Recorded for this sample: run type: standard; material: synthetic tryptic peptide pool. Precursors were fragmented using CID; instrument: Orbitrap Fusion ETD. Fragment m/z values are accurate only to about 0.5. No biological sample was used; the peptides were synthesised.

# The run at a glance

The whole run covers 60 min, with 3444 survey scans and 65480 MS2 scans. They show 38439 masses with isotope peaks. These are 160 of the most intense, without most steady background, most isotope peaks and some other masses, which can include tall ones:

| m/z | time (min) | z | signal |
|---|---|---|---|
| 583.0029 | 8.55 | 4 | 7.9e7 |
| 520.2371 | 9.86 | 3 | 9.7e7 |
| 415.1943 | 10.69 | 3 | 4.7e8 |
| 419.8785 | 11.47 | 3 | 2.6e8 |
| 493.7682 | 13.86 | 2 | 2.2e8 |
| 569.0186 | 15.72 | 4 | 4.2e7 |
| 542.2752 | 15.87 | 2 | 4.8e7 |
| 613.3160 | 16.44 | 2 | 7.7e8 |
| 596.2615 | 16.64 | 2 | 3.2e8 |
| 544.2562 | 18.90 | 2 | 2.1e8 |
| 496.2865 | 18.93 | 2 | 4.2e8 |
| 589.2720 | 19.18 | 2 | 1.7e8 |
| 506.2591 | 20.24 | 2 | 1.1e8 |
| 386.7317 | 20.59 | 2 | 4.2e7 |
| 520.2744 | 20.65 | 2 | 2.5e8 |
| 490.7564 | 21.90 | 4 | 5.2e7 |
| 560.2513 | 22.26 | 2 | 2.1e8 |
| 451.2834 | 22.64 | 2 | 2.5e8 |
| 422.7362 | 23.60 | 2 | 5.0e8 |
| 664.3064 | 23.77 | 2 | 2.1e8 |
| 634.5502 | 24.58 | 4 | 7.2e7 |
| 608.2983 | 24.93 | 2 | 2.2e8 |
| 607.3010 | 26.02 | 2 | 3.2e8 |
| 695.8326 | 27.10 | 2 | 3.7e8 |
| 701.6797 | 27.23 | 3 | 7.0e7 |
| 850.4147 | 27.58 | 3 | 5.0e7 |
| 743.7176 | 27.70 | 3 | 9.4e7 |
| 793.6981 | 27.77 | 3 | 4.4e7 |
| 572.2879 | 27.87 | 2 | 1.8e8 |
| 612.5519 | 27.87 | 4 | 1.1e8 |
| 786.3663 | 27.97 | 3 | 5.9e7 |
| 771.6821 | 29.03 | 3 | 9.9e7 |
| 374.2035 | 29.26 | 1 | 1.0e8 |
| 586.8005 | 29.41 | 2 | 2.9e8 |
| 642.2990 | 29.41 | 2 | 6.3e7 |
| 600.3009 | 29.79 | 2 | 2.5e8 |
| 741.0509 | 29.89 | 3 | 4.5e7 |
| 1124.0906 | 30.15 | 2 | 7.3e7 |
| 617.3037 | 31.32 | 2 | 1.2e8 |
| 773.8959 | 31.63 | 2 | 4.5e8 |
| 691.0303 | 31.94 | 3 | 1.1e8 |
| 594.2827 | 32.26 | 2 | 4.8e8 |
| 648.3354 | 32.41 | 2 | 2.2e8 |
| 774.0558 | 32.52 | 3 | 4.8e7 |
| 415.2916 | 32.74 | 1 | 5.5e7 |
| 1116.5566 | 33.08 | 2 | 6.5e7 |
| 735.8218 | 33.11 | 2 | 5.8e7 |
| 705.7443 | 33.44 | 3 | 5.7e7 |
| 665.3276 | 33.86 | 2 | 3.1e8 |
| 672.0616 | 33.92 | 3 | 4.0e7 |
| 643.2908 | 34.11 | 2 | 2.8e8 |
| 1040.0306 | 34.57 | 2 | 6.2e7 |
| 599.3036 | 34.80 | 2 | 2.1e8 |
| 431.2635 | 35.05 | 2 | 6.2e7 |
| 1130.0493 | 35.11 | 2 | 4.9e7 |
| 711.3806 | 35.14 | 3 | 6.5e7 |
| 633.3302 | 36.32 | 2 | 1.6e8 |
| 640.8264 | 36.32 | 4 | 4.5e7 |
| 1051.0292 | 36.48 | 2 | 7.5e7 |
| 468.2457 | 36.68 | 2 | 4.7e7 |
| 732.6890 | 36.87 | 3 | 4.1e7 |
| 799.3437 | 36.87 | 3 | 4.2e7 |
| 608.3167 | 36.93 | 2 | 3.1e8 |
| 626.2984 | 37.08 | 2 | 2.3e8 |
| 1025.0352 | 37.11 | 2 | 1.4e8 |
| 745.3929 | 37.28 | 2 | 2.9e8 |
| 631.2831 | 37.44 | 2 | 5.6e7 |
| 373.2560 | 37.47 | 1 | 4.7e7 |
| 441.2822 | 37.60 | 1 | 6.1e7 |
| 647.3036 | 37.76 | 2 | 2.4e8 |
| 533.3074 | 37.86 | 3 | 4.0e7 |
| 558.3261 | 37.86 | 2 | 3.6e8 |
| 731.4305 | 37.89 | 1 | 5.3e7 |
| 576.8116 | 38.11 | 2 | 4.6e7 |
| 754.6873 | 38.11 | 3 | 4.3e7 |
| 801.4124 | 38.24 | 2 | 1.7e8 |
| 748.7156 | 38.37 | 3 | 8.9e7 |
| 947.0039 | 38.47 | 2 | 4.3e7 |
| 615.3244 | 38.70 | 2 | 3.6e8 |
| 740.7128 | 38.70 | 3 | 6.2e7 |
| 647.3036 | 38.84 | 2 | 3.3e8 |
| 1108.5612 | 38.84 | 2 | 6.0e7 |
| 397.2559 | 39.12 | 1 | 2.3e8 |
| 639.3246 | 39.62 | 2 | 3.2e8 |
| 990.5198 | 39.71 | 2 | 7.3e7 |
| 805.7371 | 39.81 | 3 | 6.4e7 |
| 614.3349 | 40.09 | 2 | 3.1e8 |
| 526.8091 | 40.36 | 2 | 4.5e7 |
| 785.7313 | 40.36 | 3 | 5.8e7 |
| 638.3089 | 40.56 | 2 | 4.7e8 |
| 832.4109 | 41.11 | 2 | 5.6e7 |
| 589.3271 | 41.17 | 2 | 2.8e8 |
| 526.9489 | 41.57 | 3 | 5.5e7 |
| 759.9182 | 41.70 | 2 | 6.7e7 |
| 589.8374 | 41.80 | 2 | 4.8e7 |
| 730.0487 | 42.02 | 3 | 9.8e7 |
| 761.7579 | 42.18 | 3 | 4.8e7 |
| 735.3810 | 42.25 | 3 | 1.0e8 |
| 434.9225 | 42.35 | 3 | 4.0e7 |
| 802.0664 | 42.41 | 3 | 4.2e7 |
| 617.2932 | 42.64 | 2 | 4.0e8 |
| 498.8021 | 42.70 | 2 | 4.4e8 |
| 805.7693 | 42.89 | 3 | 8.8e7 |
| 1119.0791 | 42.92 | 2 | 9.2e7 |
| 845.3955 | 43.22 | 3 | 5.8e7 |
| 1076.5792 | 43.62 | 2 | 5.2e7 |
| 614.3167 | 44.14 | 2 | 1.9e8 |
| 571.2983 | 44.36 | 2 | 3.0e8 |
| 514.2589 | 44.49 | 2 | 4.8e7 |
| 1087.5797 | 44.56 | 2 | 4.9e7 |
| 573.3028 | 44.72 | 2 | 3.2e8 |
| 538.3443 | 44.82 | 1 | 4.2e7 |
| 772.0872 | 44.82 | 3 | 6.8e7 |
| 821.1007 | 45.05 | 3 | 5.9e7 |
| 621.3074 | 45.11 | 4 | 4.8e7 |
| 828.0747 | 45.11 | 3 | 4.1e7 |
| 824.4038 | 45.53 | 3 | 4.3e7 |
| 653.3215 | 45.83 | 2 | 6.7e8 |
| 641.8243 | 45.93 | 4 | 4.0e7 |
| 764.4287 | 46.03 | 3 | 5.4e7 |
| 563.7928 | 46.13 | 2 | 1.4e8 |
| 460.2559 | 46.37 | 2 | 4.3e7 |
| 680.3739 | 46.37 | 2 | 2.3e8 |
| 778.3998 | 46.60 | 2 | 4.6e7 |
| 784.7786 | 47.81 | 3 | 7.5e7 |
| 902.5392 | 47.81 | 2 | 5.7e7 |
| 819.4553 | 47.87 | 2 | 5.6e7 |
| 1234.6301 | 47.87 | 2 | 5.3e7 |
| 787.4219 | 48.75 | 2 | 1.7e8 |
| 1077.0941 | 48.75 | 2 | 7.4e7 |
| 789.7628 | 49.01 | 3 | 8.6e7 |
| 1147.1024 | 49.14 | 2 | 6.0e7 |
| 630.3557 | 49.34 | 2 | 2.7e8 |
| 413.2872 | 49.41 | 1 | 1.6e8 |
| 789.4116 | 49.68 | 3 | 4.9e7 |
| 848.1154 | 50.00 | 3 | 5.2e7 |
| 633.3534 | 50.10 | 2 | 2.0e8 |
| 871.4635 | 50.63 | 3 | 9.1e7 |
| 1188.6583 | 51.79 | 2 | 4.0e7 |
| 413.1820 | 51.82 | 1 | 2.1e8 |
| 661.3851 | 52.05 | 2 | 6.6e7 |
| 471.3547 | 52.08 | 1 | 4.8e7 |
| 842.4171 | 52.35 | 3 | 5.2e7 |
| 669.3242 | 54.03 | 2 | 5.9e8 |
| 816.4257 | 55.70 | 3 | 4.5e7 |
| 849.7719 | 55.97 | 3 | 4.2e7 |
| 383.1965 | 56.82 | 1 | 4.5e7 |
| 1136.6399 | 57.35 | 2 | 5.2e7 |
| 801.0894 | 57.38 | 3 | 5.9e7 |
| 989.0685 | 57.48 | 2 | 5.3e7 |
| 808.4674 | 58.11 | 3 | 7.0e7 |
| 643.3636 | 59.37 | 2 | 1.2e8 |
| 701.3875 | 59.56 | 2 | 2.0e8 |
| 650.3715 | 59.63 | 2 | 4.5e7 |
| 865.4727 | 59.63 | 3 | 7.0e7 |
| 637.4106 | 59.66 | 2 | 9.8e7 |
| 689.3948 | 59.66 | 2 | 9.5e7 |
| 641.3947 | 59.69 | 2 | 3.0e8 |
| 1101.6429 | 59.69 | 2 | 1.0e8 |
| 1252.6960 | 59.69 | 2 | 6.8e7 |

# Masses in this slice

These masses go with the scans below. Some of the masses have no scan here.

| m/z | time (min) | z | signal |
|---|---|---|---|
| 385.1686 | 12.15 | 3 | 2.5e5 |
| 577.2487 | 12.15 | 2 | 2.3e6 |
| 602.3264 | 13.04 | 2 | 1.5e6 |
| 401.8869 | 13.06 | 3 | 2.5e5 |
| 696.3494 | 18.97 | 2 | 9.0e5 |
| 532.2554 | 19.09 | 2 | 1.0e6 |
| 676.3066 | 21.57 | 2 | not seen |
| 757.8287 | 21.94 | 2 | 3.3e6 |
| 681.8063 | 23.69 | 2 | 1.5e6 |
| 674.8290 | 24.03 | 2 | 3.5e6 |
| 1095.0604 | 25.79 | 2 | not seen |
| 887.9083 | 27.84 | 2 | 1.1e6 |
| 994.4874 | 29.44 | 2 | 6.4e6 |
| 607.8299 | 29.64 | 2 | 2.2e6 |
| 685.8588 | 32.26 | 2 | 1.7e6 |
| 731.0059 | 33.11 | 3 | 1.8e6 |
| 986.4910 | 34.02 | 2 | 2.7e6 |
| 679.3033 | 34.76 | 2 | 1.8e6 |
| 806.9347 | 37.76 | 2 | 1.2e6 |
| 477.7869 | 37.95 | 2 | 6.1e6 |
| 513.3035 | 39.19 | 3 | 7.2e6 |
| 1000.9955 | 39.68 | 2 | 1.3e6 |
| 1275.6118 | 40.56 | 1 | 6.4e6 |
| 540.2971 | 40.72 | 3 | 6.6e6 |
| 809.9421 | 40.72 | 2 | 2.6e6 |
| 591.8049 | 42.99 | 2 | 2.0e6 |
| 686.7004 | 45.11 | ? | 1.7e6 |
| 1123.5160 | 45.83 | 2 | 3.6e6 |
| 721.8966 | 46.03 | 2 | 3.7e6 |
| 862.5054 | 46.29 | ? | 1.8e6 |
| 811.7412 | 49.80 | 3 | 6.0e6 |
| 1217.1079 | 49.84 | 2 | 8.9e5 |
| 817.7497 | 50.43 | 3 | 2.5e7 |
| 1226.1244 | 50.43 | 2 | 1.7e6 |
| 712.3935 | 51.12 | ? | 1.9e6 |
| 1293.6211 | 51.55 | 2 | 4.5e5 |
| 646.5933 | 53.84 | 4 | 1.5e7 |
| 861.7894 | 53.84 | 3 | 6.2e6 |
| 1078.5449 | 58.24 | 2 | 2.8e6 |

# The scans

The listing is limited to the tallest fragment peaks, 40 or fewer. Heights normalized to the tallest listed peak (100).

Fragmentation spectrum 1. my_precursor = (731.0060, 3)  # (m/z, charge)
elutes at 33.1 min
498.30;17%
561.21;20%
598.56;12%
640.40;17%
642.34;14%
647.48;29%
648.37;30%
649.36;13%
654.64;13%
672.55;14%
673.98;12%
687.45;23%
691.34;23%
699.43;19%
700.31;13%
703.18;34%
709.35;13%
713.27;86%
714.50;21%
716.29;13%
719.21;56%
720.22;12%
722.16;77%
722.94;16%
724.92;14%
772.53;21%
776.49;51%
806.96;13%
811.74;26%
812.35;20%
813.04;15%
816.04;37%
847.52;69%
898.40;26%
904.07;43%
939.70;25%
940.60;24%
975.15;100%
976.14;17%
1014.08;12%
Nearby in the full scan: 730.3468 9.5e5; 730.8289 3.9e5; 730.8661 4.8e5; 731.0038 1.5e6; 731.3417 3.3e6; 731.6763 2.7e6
Fragment ions:
561.21 → y_5
648.37 → y_6
898.40 → y_8
691.34 → y_12^2
776.49 → y_14^2
847.52 → y_16^2
904.07 → y_17^2
939.70 → y_18^2
975.15 → y_19^2
498.30 → b_5
640.40 → b_7
647.48 → b_13^2
772.53 → b_15^2
816.04 → b_16^2
806.96 → b_16-18^2
649.36 → y_6 iso1
Best candidate: LEAALAAGLHDAC(cam)YSSDEAAR (99%)

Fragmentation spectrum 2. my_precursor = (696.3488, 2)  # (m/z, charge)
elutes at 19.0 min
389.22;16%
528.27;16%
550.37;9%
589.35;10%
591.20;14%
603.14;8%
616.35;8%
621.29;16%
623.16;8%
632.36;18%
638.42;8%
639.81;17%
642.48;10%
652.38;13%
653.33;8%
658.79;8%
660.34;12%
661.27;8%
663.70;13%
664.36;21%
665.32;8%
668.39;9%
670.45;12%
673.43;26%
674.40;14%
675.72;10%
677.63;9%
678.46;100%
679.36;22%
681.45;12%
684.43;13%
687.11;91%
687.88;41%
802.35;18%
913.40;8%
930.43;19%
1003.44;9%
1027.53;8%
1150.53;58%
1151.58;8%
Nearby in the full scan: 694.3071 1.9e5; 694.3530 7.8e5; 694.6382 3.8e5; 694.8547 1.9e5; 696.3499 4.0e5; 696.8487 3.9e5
Fragment ions:
389.22 → y_3
616.35 → y_5
673.43 → y_6
802.35 → y_7
930.43 → y_8
1150.53 → y_10
639.81 → y_11^2
1003.44 → b_9
913.40 → y_8-17
687.11 → p-18^2
674.40 → y_6 iso1
1151.58 → y_10 iso1
Best candidate: LQGYQEGNINQK (99%)

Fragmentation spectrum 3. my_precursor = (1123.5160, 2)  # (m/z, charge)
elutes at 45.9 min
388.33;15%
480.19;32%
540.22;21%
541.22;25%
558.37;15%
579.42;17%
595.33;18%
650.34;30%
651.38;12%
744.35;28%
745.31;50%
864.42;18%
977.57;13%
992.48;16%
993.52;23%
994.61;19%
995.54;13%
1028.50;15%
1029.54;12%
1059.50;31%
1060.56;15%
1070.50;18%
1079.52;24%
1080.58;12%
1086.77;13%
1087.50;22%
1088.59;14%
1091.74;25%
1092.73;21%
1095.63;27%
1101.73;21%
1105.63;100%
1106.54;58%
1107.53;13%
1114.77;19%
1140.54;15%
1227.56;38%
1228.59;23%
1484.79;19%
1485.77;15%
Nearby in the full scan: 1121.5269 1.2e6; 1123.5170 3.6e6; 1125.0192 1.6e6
Fragment ions:
480.19 → y_4
579.42 → y_5
650.34 → y_6
864.42 → y_8
993.52 → y_9
1140.54 → y_10
1227.56 → y_11
1484.79 → y_14
744.35 → b_8-18
745.31 → b_8-17
1114.77 → p-18^2
651.38 → y_6 iso1
1228.59 → y_11 iso1
1485.77 → y_14 iso1
Best candidate: EQGSSSGEGSLSFEDVAVGFTR (90%)

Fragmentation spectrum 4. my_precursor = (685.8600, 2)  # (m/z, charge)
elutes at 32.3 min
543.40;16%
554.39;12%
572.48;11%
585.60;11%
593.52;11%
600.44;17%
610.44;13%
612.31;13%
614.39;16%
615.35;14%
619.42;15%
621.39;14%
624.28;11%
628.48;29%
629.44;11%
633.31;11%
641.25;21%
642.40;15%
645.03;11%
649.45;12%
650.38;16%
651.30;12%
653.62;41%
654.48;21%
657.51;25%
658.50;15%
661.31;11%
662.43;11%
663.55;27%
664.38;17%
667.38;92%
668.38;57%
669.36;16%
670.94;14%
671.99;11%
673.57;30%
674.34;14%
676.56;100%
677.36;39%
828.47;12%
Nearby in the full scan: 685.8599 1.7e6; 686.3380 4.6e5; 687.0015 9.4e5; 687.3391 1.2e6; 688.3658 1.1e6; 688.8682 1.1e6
Fragment ions: no ion series assigned
Best candidate: unassigned

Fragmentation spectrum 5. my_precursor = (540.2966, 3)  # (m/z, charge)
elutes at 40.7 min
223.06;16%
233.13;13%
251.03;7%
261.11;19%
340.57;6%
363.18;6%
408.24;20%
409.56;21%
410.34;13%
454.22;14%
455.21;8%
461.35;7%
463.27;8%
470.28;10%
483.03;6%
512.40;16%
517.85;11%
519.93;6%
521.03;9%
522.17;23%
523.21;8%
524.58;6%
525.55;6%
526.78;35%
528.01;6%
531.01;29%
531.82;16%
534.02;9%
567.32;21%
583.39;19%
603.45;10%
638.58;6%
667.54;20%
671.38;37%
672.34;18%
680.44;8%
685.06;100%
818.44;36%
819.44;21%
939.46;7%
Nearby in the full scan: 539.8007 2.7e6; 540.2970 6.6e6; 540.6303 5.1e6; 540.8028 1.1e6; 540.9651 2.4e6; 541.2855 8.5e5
Fragment ions:
454.22 → y_4
567.32 → y_5
680.44 → y_6
340.57 → y_6^2
603.45 → y_12^2
685.06 → y_13^2
251.03 → b_2
939.46 → b_9
470.28 → b_9^2
526.78 → b_10^2
583.39 → b_11^2
233.13 → b_2-18
461.35 → b_9-18^2
517.85 → b_10-18^2
638.58 → b_12-18^2
223.06 → a_2
Best candidate: SYYLRGAGALLQHGL (90%)

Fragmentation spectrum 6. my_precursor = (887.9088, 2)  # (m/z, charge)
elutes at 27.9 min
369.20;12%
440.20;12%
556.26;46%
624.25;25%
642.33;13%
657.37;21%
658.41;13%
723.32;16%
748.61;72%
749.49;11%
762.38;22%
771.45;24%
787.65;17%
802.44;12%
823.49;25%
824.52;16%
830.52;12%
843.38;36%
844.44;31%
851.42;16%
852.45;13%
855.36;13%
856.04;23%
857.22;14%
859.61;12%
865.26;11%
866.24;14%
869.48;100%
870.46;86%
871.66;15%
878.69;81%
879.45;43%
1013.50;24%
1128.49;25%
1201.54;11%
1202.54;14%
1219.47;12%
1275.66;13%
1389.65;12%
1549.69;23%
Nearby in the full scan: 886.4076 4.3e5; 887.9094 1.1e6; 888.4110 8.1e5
Fragment ions:
556.26 → y_5
657.37 → y_6
771.45 → y_7
1013.50 → y_9
1128.49 → y_10
1275.66 → y_11
1389.65 → y_12
1549.69 → y_13
762.38 → b_6
1219.47 → b_10
830.52 → y_14-18^2
369.20 → b_3-17
1201.54 → b_10-18
1202.54 → b_10-17
878.69 → p-18^2
Best candidate: PQC(cam)NFDELNTPQSPK (99%)

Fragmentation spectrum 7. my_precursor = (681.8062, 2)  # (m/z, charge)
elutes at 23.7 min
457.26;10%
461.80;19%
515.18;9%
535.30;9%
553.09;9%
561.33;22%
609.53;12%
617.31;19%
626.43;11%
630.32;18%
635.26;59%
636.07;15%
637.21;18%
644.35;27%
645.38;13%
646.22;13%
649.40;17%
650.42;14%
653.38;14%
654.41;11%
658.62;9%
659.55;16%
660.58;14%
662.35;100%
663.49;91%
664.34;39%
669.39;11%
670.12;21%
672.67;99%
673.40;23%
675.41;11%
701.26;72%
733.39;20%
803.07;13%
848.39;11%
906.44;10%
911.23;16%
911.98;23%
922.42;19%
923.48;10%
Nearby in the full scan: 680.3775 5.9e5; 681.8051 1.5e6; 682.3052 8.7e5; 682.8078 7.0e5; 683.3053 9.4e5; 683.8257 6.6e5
Fragment ions:
662.35 → y_7
733.39 → y_8
848.39 → y_9
515.18 → b_5
630.32 → b_6
701.26 → b_7
672.67 → p-18^2
Best candidate: AQEADDAPSTSTLG (60%)

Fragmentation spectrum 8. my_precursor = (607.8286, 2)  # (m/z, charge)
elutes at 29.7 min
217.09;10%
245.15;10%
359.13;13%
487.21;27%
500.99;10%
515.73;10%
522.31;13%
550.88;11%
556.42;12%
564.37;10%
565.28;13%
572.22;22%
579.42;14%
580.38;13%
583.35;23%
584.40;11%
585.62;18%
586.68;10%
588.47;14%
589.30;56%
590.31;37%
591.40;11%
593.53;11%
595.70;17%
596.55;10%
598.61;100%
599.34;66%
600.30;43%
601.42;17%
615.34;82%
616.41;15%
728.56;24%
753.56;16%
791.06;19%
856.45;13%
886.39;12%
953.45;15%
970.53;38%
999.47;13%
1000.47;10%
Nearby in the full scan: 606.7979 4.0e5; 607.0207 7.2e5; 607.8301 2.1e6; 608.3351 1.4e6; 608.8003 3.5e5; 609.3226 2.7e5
Fragment ions:
615.34 → y_6
728.56 → y_7
856.45 → y_8
970.53 → y_9
245.15 → b_2
359.13 → b_3
487.21 → b_4
953.45 → y_9-17
583.35 → b_5-17
217.09 → a_2
598.61 → p-18^2
584.40 → b_5-17 iso1
616.41 → y_6 iso1
Best candidate: PFNQIPGNSLK (90%)

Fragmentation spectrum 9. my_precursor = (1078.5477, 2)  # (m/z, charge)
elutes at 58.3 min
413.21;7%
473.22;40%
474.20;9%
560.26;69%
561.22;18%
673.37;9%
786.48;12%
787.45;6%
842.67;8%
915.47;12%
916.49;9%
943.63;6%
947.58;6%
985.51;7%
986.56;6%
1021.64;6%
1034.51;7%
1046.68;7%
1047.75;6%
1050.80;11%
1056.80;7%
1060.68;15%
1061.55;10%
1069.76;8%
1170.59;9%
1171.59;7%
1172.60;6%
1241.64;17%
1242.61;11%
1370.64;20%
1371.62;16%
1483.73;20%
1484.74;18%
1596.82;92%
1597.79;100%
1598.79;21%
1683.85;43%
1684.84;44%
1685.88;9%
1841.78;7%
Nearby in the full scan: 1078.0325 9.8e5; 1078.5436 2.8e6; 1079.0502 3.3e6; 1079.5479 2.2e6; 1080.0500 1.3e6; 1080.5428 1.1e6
Fragment ions:
473.22 → y_4
560.26 → y_5
673.37 → y_6
786.48 → y_7
915.47 → y_8
1170.59 → b_11
1241.64 → b_12
1370.64 → b_13
1483.73 → b_14
1596.82 → b_15
1683.85 → b_16
842.67 → b_16^2
947.58 → b_18^2
1069.76 → p-18^2
474.20 → y_4 iso1
561.22 → y_5 iso1
787.45 → y_7 iso1
1171.59 → b_11 iso1
1242.61 → b_12 iso1
1371.62 → b_13 iso1
1484.74 → b_14 iso1
1597.79 → b_15 iso1
1684.84 → b_16 iso1
Best candidate: AALSDAELGRWAELLSPLDE (90%)

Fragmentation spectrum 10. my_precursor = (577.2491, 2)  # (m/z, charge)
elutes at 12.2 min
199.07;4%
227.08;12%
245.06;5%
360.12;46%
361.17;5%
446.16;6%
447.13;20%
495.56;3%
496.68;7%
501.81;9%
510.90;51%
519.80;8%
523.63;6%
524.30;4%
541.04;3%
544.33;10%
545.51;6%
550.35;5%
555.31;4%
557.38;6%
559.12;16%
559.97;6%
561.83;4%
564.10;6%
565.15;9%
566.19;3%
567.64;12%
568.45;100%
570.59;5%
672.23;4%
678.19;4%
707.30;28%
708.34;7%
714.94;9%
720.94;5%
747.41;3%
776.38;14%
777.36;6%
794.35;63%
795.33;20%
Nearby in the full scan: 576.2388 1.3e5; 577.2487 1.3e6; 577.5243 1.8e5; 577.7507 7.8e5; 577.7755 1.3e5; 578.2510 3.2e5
Fragment ions:
360.12 → y_3
447.13 → y_4
747.41 → y_6
544.33 → b_4
707.30 → b_5
794.35 → b_6
510.90 → b_8^2
245.06 → y_2-18
776.38 → b_6-18
501.81 → b_8-18^2
568.45 → p-18^2
361.17 → y_3 iso1
708.34 → b_5 iso1
795.33 → b_6 iso1
Best candidate: YSRHYSPED (99%)

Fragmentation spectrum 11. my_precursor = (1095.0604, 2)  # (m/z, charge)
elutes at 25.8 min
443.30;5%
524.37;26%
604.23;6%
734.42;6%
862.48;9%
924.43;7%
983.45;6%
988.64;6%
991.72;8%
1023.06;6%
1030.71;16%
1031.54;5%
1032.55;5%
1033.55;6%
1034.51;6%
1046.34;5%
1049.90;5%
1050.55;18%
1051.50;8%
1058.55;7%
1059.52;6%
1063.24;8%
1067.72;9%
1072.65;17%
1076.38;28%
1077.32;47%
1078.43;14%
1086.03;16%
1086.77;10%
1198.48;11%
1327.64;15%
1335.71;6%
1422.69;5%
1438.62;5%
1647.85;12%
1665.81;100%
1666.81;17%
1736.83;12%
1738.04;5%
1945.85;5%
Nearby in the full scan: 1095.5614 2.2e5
Fragment ions:
983.45 → y_9
1198.48 → y_11
1327.64 → y_12
1665.81 → y_15
1736.83 → y_16
524.37 → b_5
734.42 → b_7
862.48 → b_8
991.72 → b_9
1335.71 → b_12
1422.69 → b_13
1438.62 → y_13-17
1647.85 → y_15-18
1050.55 → a_10
1086.03 → p-18^2
1086.77 → p-17^2
1666.81 → y_15 iso1
Best candidate: PKNLAPLQESQESYTTGTPK (99%)

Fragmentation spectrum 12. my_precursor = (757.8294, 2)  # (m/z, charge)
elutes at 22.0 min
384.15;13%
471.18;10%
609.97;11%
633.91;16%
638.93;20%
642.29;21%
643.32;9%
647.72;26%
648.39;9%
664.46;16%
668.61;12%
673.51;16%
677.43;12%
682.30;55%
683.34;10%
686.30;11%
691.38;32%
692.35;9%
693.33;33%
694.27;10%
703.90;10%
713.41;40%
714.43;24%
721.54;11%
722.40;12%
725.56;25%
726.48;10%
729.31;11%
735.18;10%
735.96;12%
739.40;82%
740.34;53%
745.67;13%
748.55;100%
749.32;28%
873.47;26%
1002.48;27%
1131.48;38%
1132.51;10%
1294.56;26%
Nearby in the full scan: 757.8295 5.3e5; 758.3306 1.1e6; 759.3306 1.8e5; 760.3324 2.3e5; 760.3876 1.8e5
Fragment ions:
384.15 → y_3
642.29 → y_5
873.47 → b_8
1002.48 → b_9
1131.48 → b_10
1294.56 → b_11
691.38 → b_12^2
633.91 → y_11-18^2
748.55 → p-18^2
643.32 → y_5 iso1
1132.51 → b_10 iso1
Best candidate: TENTGKEIEEYSD (90%)

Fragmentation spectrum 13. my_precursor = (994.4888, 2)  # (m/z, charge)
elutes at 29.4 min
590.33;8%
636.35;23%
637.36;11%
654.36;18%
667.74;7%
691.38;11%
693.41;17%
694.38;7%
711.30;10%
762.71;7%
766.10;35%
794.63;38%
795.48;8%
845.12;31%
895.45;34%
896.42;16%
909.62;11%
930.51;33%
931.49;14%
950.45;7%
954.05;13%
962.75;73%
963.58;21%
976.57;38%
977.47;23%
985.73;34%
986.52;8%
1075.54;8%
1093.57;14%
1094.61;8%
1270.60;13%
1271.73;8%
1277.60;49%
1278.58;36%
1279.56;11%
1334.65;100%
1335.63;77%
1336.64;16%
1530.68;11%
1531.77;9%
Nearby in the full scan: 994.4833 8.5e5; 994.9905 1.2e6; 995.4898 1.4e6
Fragment ions:
590.33 → y_6
691.38 → y_7
895.45 → y_9
1277.60 → y_13
1334.65 → y_14
667.74 → y_14^2
654.36 → b_7
711.30 → b_8
1093.57 → b_12
636.35 → b_7-18
693.41 → b_8-18
1075.54 → b_12-18
985.73 → p-18^2
637.36 → b_7-18 iso1
896.42 → y_9 iso1
1094.61 → b_12 iso1
1278.58 → y_13 iso1
1335.63 → y_14 iso1
Best candidate: GETGPVLGPGEVGM(ox)TGSIGEK (35%); GETGPVGLPGEVGM(ox)TGSIGEK (30%); ETGPVGLPGEVGM(ox)TGSIGEKG (5%)

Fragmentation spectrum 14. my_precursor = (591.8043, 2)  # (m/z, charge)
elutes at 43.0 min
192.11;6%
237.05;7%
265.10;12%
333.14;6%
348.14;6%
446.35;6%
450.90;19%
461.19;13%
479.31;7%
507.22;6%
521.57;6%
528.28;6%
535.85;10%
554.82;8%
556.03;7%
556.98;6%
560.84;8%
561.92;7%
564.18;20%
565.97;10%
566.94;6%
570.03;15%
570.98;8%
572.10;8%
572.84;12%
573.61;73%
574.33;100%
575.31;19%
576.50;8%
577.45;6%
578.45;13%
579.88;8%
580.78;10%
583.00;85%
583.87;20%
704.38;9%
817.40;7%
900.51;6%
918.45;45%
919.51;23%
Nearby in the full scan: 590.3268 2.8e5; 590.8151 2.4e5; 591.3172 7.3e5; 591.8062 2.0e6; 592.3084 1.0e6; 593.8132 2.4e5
Fragment ions:
333.14 → y_2
446.35 → y_3
704.38 → y_5
817.40 → y_6
918.45 → y_7
265.10 → b_2
479.31 → b_4
900.51 → y_7-18
450.90 → y_7-18^2
348.14 → b_3-18
461.19 → b_4-18
237.05 → a_2
583.00 → p-18^2
919.51 → y_7 iso1
Best candidate: YTTLEELWK (99%)

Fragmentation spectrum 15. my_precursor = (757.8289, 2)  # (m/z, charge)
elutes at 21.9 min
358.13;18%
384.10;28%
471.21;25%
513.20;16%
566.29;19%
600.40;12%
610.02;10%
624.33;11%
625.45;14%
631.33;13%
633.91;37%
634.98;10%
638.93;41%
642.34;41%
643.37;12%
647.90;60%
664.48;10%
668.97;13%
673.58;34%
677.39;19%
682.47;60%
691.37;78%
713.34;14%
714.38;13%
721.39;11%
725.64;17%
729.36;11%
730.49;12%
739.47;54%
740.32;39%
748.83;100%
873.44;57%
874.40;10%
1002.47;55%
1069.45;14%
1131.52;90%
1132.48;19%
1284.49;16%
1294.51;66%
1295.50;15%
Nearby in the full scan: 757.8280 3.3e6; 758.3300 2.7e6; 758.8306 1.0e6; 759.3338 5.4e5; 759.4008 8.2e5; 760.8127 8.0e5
Same precursor as scan 12 and at about the same time. The peaks in common include scan 12's b_8, b_9, b_10, b_11, b_12^2, y_3 and y_5.
Fragment ions:
384.10 → y_3
513.20 → y_4
642.34 → y_5
1069.45 → y_9
1284.49 → y_11
631.33 → b_6
873.44 → b_8
1002.47 → b_9
1131.52 → b_10
566.29 → b_10^2
1294.51 → b_11
647.90 → b_11^2
691.37 → b_12^2
748.83 → p-18^2
643.37 → y_5 iso1
874.40 → b_8 iso1
1132.48 → b_10 iso1
1295.50 → b_11 iso1
Best candidate: TENTGKEIEEYSD (99%)

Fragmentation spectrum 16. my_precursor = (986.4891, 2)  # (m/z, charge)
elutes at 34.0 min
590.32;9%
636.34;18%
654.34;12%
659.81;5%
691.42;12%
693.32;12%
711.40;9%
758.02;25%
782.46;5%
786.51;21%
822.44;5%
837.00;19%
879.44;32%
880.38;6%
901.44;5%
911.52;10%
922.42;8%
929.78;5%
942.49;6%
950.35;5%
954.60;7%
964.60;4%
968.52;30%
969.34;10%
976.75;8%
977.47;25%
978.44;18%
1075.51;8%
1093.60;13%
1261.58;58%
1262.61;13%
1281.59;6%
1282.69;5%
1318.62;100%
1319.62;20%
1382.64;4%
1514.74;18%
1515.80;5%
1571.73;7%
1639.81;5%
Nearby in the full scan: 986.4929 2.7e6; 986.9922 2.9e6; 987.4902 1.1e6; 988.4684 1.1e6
Fragment ions:
590.32 → y_6
691.42 → y_7
822.44 → y_8
879.44 → y_9
1261.58 → y_13
711.40 → b_8
1093.60 → b_12
1281.59 → b_14
1382.64 → b_15
1639.81 → b_18
693.32 → b_8-18
1075.51 → b_12-18
977.47 → p-18^2
880.38 → y_9 iso1
1262.61 → y_13 iso1
1282.69 → b_14 iso1
Best candidate: GETGPVGLPGEVGMTGSIGEK (65%); GETGPVLGPGEVGMTGSIGEK (25%)
Two adjacent residues could be the other way round.

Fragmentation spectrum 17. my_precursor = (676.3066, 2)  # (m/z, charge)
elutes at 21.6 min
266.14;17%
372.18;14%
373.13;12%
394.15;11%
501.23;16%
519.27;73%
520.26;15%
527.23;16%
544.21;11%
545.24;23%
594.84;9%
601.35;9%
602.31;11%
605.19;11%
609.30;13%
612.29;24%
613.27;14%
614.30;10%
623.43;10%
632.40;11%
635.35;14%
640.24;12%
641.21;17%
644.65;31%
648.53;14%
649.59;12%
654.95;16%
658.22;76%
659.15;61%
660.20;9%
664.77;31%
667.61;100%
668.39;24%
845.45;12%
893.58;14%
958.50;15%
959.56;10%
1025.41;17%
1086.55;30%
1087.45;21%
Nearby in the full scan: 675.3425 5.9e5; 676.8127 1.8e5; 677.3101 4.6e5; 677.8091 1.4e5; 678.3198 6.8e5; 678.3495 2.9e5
Fragment ions:
266.14 → y_2
394.15 → y_3
635.35 → y_5
1025.41 → y_9
501.23 → b_5
845.45 → b_8
958.50 → b_9
1086.55 → b_10
667.61 → p-18^2
959.56 → b_9 iso1
1087.45 → b_10 iso1
Best candidate: QVVSSSEQLQSC(cam) (90%)

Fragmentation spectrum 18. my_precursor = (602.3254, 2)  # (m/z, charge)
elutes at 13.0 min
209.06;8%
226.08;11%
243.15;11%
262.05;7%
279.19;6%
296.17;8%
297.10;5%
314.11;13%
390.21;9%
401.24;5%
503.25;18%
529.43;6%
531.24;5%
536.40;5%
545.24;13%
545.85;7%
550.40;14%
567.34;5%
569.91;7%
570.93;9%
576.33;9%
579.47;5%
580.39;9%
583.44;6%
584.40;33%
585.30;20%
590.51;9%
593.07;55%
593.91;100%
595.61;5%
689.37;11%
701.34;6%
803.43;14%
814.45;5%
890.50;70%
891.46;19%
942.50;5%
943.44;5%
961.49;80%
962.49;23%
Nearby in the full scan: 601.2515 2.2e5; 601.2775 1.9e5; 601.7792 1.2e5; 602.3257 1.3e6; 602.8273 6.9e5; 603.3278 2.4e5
Fragment ions:
262.05 → y_2
390.21 → y_3
503.25 → y_4
689.37 → y_6
803.43 → y_7
890.50 → y_8
961.49 → y_9
545.24 → y_10^2
243.15 → b_2
314.11 → b_3
401.24 → b_4
701.34 → b_7
814.45 → b_8
942.50 → b_9
536.40 → y_10-18^2
226.08 → b_2-17
296.17 → b_3-18
593.07 → p-18^2
891.46 → y_8 iso1
962.49 → y_9 iso1
Best candidate: NKASNSVLQSR (99%)

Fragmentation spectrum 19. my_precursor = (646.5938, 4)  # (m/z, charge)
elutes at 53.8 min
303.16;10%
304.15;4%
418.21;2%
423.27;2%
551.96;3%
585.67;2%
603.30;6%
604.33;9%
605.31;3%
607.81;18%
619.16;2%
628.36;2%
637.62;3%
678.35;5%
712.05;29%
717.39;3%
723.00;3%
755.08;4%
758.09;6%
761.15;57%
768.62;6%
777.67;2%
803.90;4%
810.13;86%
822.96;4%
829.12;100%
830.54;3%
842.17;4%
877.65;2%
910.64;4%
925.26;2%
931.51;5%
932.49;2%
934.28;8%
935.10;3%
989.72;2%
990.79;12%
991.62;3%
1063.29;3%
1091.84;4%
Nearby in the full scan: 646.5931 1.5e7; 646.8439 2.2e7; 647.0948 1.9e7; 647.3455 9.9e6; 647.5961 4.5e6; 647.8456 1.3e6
Fragment ions:
303.16 → y_2
418.21 → y_3
604.33 → y_4
717.39 → y_5
830.54 → y_6
931.51 → y_7
768.62 → y_12^2
842.17 → y_13^2
910.64 → y_14^2
607.81 → y_14^3
712.05 → y_17^3
810.13 → y_19^3
829.12 → y_20^3
877.65 → b_15^2
934.28 → b_16^2
990.79 → b_17^2
628.36 → b_11-18^2
423.27 → a_4
761.15 → b_19^3 or y_18^3
605.31 → y_4 iso1
932.49 → y_7 iso1
Best candidate: VGFFTLVHFPQEHITLLWDQR (99%)

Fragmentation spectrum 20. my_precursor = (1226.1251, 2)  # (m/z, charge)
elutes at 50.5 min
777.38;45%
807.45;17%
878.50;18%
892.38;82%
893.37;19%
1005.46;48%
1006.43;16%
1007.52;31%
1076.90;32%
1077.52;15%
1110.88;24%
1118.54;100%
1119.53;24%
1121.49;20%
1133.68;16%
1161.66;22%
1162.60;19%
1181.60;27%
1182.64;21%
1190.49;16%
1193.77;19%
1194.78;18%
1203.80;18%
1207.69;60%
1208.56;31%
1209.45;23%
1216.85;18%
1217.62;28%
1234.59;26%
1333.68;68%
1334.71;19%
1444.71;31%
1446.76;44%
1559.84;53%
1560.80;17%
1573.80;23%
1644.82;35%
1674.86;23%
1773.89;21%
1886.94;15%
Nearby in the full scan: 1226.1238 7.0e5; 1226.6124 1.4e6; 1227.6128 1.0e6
Fragment ions:
777.38 → y_6
892.38 → y_7
1005.46 → y_8
1118.54 → y_9
1217.62 → y_10
1444.71 → y_12
1573.80 → y_13
1644.82 → y_14
1773.89 → y_15
1886.94 → y_16
1076.90 → y_18^2
1133.68 → y_19^2
807.45 → b_7
878.50 → b_8
1007.52 → b_9
1121.49 → b_10
1234.59 → b_11
1333.68 → b_12
1446.76 → b_13
1559.84 → b_14
1674.86 → b_15
893.37 → y_7 iso1
1006.43 → y_8 iso1
1119.53 → y_9 iso1
1334.71 → b_12 iso1
1560.80 → b_14 iso1
Best candidate: NAIHELEAENLVLIDQLSNC(cam)R (99%)

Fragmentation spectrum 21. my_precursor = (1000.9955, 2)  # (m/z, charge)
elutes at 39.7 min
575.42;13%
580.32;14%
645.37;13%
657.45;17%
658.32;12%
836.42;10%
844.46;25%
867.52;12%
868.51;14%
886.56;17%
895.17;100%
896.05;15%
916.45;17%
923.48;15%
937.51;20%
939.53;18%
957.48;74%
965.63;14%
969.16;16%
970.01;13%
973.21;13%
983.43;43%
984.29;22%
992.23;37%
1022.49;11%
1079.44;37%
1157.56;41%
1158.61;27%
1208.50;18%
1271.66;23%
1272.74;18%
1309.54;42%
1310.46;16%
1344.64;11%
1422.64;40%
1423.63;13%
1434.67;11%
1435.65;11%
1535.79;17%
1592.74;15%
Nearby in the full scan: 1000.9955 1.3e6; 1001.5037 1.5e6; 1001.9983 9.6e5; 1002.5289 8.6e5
Fragment ions:
645.37 → y_6
1157.56 → y_11
1271.66 → y_12
1434.67 → y_13
1535.79 → y_14
1592.74 → y_15
895.17 → y_17^2
844.46 → b_8
923.48 → b_9-18
992.23 → p-18^2
1158.61 → y_11 iso1
1272.74 → y_12 iso1
1435.65 → y_13 iso1
Best candidate: PDPVGTYNPAC(cam)ALALNEAK (90%)

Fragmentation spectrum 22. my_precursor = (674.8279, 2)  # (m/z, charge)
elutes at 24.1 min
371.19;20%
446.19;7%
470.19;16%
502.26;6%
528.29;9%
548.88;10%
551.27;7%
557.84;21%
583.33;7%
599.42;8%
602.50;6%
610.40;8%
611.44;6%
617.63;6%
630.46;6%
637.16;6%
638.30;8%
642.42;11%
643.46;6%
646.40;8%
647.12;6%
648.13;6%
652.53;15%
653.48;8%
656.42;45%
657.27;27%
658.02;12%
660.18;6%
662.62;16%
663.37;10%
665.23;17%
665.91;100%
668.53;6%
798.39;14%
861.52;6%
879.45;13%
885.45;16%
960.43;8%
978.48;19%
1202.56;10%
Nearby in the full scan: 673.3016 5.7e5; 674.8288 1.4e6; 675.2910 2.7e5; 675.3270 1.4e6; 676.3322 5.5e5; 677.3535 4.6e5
Fragment ions:
371.19 → y_3
470.19 → y_4
583.33 → y_5
798.39 → y_7
885.45 → y_8
557.84 → y_10^2
551.27 → b_5
638.30 → b_6
879.45 → b_8
978.48 → b_9
1202.56 → b_11
548.88 → y_10-18^2
446.19 → b_4-18
861.52 → b_8-18
960.43 → b_9-18
665.91 → p-18^2
Best candidate: SFTQSSQLVSHQ (99%)

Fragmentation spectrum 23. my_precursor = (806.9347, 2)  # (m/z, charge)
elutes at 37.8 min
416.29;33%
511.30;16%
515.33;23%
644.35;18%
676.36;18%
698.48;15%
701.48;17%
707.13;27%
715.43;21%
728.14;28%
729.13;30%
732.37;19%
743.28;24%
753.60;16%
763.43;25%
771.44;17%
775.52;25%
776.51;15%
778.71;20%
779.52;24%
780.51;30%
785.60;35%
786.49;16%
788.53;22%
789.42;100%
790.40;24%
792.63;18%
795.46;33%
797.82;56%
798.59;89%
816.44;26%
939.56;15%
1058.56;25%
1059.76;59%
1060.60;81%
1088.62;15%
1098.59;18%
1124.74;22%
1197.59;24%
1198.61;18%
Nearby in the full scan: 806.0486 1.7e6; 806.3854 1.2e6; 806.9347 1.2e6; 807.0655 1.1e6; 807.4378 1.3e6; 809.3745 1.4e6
Fragment ions:
416.29 → y_3
515.33 → y_4
644.35 → y_5
715.43 → y_6
816.44 → y_7
1058.56 → y_9
778.71 → y_14^2
1098.59 → b_11
1197.59 → b_12
698.48 → y_6-17
797.82 → p-18^2
1198.61 → b_12 iso1
Best candidate: GAELALNQTAEVLQR (99%)

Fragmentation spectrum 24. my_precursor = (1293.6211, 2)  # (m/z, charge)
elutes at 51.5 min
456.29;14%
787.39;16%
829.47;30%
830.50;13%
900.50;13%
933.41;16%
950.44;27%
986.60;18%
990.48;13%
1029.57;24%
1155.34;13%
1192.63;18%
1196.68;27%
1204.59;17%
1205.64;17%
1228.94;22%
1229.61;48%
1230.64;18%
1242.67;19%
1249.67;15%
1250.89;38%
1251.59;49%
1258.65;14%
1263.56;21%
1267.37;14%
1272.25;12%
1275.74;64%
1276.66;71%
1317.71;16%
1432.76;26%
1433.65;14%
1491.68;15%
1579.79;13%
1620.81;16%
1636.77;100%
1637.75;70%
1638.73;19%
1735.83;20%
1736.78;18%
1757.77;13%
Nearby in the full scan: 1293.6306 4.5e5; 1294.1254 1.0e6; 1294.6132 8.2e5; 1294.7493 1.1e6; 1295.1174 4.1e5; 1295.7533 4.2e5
Fragment ions:
829.47 → y_8
1204.59 → y_11
1317.71 → y_12
1432.76 → y_13
1579.79 → y_14
1636.77 → y_15
1735.83 → y_16
950.44 → b_8
1757.77 → b_15
933.41 → b_8-17
990.48 → b_9-17
1251.59 → b_11-18
830.50 → y_8 iso1
1433.65 → y_13 iso1
1637.75 → y_15 iso1
1736.78 → y_16 iso1
Best candidate: MENYEALVGFDLC(cam)NTPLSSVAQK (90%)

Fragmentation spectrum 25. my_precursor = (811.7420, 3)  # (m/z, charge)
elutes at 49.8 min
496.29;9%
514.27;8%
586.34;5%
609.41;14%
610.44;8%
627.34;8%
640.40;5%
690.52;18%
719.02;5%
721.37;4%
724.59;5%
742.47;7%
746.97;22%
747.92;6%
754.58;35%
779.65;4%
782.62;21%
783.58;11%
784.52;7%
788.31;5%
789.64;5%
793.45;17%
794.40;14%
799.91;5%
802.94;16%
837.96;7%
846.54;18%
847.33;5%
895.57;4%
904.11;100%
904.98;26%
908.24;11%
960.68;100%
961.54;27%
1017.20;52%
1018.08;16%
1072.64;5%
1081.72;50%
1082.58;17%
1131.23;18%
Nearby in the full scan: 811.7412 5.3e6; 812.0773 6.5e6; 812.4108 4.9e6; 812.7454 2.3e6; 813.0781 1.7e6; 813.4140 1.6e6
Fragment ions:
690.52 → y_12^2
746.97 → y_13^2
782.62 → y_14^2
846.54 → y_15^2
904.11 → y_16^2
960.68 → y_17^2
1017.20 → y_18^2
1081.72 → y_19^2
1131.23 → y_20^2
754.58 → y_20^3
514.27 → b_5
627.34 → b_6
742.47 → b_7
496.29 → b_5-18
609.41 → b_6-18
Best candidate: ATVELLDQALC(cam)ASLYGHSLTDR (99%)

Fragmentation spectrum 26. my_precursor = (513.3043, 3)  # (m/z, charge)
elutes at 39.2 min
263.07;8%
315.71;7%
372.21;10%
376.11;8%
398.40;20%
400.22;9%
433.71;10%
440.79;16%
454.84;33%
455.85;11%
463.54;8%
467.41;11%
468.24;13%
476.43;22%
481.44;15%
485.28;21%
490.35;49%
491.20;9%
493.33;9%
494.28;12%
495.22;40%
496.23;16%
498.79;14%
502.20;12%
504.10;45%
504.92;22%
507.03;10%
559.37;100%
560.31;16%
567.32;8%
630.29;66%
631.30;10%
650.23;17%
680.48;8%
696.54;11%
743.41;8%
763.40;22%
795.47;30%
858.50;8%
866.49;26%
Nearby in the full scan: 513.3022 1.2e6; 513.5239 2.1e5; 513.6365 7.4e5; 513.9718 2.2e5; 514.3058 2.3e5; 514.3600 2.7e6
Fragment ions:
502.20 → y_4
559.37 → y_5
630.29 → y_6
315.71 → y_6^2
743.41 → y_7
372.21 → y_7^2
858.50 → y_8
468.24 → b_4
567.32 → b_5
680.48 → b_6
795.47 → b_7
398.40 → b_7^2
454.84 → b_8^2
490.35 → b_9^2
696.54 → b_13^2
485.28 → y_4-17
560.31 → y_5 iso1
631.30 → y_6 iso1
Best candidate: PKLEVLDLAGNQLK (99%)

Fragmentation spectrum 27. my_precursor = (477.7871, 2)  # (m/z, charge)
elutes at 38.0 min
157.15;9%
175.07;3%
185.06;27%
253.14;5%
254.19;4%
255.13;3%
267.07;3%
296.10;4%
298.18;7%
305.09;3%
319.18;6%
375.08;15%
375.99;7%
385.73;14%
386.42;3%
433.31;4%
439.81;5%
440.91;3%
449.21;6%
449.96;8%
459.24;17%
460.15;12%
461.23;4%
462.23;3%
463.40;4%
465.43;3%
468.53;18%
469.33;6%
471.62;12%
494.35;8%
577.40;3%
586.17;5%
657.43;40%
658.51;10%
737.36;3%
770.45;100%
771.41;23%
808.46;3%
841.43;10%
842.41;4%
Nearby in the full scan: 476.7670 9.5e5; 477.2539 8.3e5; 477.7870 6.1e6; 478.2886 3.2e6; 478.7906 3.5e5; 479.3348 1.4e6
Fragment ions:
494.35 → y_4
657.43 → y_5
770.45 → y_6
385.73 → y_6^2
841.43 → y_7
185.06 → b_2
298.18 → b_3
461.23 → b_4
737.36 → b_6
808.46 → b_7
157.15 → a_2
433.31 → a_4
468.53 → p-18^2
658.51 → y_5 iso1
771.41 → y_6 iso1
842.41 → y_7 iso1
Best candidate: LAIYYLAK (99%)

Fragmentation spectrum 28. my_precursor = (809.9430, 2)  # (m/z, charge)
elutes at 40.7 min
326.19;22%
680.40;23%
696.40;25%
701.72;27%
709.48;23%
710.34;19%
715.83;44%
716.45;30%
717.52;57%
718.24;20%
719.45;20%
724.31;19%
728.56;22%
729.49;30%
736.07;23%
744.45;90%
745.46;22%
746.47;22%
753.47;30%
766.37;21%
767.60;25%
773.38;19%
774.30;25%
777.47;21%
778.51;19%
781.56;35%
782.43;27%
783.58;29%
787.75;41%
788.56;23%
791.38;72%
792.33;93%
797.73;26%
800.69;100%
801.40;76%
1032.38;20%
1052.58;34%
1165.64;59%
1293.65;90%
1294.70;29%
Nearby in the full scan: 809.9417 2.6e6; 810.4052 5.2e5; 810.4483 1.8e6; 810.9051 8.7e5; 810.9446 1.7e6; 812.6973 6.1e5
Fragment ions:
326.19 → y_3
680.40 → y_6
766.37 → y_14^2
1052.58 → b_10
1165.64 → b_11
1293.65 → b_12
715.83 → b_13^2
744.45 → b_14^2
800.69 → p-18^2
1294.70 → b_12 iso1
Best candidate: SYYLRGAGALLQHGL (99%)

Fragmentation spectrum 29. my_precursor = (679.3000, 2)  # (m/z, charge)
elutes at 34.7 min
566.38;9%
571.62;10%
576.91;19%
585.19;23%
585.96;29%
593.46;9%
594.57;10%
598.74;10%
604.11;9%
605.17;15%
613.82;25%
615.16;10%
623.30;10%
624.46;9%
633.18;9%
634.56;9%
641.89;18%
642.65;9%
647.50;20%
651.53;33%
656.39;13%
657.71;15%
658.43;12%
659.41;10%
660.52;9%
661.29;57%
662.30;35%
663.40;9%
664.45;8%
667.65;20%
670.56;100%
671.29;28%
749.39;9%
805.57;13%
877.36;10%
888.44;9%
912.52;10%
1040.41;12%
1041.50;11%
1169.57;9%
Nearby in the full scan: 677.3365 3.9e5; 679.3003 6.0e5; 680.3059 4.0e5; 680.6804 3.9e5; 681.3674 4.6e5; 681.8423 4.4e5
Fragment ions:
593.46 → y_5
749.39 → y_6
912.52 → y_7
1040.41 → b_8
1169.57 → b_9
670.56 → p-18^2
Best candidate: NDSEYRQFEGL (90%)

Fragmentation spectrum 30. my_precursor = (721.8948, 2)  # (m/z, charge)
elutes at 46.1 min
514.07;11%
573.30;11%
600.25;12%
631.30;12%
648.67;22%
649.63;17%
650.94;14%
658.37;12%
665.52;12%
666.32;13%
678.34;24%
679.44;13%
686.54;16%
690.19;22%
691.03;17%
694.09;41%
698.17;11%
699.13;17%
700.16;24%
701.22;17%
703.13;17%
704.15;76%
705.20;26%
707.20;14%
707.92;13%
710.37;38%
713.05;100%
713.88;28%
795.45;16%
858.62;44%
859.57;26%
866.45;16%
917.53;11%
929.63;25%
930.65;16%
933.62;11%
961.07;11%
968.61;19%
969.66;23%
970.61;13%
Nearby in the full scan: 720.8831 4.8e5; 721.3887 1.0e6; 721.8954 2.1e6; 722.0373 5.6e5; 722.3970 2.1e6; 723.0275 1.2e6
Fragment ions:
858.62 → y_8
929.63 → y_9
795.45 → b_8
866.45 → b_9
713.05 → p-18^2
859.57 → y_8 iso1
930.65 → y_9 iso1
Best candidate: PAGC(cam)QAPIAFLGLK (70%)

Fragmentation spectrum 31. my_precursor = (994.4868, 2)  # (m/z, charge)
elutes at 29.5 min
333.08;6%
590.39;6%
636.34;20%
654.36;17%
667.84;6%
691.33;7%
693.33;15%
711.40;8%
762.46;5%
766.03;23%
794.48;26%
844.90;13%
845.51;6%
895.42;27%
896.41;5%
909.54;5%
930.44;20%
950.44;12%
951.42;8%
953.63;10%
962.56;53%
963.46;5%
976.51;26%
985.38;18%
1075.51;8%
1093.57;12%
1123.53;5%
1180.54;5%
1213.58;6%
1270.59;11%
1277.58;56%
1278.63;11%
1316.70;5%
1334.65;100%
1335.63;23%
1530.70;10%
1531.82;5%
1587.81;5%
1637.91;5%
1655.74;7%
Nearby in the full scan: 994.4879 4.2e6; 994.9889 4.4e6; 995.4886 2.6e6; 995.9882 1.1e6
Fragment ions:
333.08 → y_3
590.39 → y_6
691.33 → y_7
895.42 → y_9
1123.53 → y_11
1180.54 → y_12
1277.58 → y_13
1334.65 → y_14
667.84 → y_14^2
654.36 → b_7
711.40 → b_8
1093.57 → b_12
1655.74 → b_18
1316.70 → y_14-18
636.34 → b_7-18
693.33 → b_8-18
1075.51 → b_12-18
1637.91 → b_18-18
976.51 → b_11-18 or y_10-18
985.38 → p-18^2
896.41 → y_9 iso1
1278.63 → y_13 iso1
1335.63 → y_14 iso1
Best candidate: GETGPVLGPGEVGM(ox)TGSIGEK (60%); GETGPVGLPGEVGM(ox)TGSIGEK (15%)
Two adjacent residues could be the other way round.

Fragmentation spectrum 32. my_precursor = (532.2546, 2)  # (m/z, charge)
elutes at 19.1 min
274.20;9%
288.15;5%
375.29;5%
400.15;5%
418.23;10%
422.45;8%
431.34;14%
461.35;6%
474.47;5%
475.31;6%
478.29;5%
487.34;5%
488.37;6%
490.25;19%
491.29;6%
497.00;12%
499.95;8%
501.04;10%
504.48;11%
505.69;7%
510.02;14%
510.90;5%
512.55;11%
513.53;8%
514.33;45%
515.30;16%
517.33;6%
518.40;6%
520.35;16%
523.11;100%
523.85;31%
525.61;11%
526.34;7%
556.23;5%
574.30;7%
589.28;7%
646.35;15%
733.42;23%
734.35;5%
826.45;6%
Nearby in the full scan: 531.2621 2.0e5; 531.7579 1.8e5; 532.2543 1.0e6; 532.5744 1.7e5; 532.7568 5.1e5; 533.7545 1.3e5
Fragment ions:
288.15 → y_2
375.29 → y_3
490.25 → y_4
589.28 → y_5
646.35 → y_6
733.42 → y_7
431.34 → y_8^2
418.23 → b_4
574.30 → b_6
422.45 → y_8-18^2
400.15 → b_4-18
556.23 → b_6-18
523.11 → p-18^2
491.29 → y_4 iso1
734.35 → y_7 iso1
Best candidate: DSQSGVDSLR (99%)

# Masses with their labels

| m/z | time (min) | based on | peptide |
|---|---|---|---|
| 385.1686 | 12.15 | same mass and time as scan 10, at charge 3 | YSRHYSPED |
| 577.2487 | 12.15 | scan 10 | YSRHYSPED |
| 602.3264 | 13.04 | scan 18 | NKASNSVLQSR |
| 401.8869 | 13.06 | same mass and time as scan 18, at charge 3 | NKASNSVLQSR |
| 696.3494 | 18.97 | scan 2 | LQGYQEGNINQK |
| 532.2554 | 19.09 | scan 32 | DSQSGVDSLR |
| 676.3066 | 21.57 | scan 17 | QVVSSSEQLQSC(cam) |
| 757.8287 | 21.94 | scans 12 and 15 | TENTGKEIEEYSD |
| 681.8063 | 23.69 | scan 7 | AQEADDAPSTSTLG (uncertain) |
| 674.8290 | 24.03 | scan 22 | SFTQSSQLVSHQ |
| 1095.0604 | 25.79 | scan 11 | PKNLAPLQESQESYTTGTPK |
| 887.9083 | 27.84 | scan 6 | PQC(cam)NFDELNTPQSPK |
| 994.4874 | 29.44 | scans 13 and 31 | GETGPVLGPGEVGM(ox)TGSIGEK (uncertain) |
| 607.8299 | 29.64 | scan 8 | PFNQIPGNSLK |
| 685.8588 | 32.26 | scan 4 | unassigned |
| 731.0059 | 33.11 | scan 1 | LEAALAAGLHDAC(cam)YSSDEAAR |
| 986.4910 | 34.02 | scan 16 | GETGPVGLPGEVGMTGSIGEK (uncertain) |
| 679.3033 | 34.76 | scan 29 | NDSEYRQFEGL |
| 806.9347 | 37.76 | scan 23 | GAELALNQTAEVLQR |
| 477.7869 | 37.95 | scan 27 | LAIYYLAK |
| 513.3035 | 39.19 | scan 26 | PKLEVLDLAGNQLK |
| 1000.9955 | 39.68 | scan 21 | PDPVGTYNPAC(cam)ALALNEAK |
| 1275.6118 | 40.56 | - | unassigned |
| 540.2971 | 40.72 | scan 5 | SYYLRGAGALLQHGL |
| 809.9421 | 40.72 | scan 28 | SYYLRGAGALLQHGL |
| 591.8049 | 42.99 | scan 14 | YTTLEELWK |
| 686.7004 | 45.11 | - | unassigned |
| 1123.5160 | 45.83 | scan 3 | EQGSSSGEGSLSFEDVAVGFTR |
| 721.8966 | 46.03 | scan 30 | PAGC(cam)QAPIAFLGLK (uncertain) |
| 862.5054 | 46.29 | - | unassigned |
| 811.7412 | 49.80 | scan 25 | ATVELLDQALC(cam)ASLYGHSLTDR |
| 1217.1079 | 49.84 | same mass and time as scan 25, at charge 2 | ATVELLDQALC(cam)ASLYGHSLTDR |
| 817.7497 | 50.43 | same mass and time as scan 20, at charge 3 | NAIHELEAENLVLIDQLSNC(cam)R |
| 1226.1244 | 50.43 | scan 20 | NAIHELEAENLVLIDQLSNC(cam)R |
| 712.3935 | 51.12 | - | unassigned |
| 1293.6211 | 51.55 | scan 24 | MENYEALVGFDLC(cam)NTPLSSVAQK |
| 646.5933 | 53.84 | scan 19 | VGFFTLVHFPQEHITLLWDQR |
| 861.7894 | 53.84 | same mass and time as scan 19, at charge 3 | VGFFTLVHFPQEHITLLWDQR |
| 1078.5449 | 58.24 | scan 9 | AALSDAELGRWAELLSPLDE |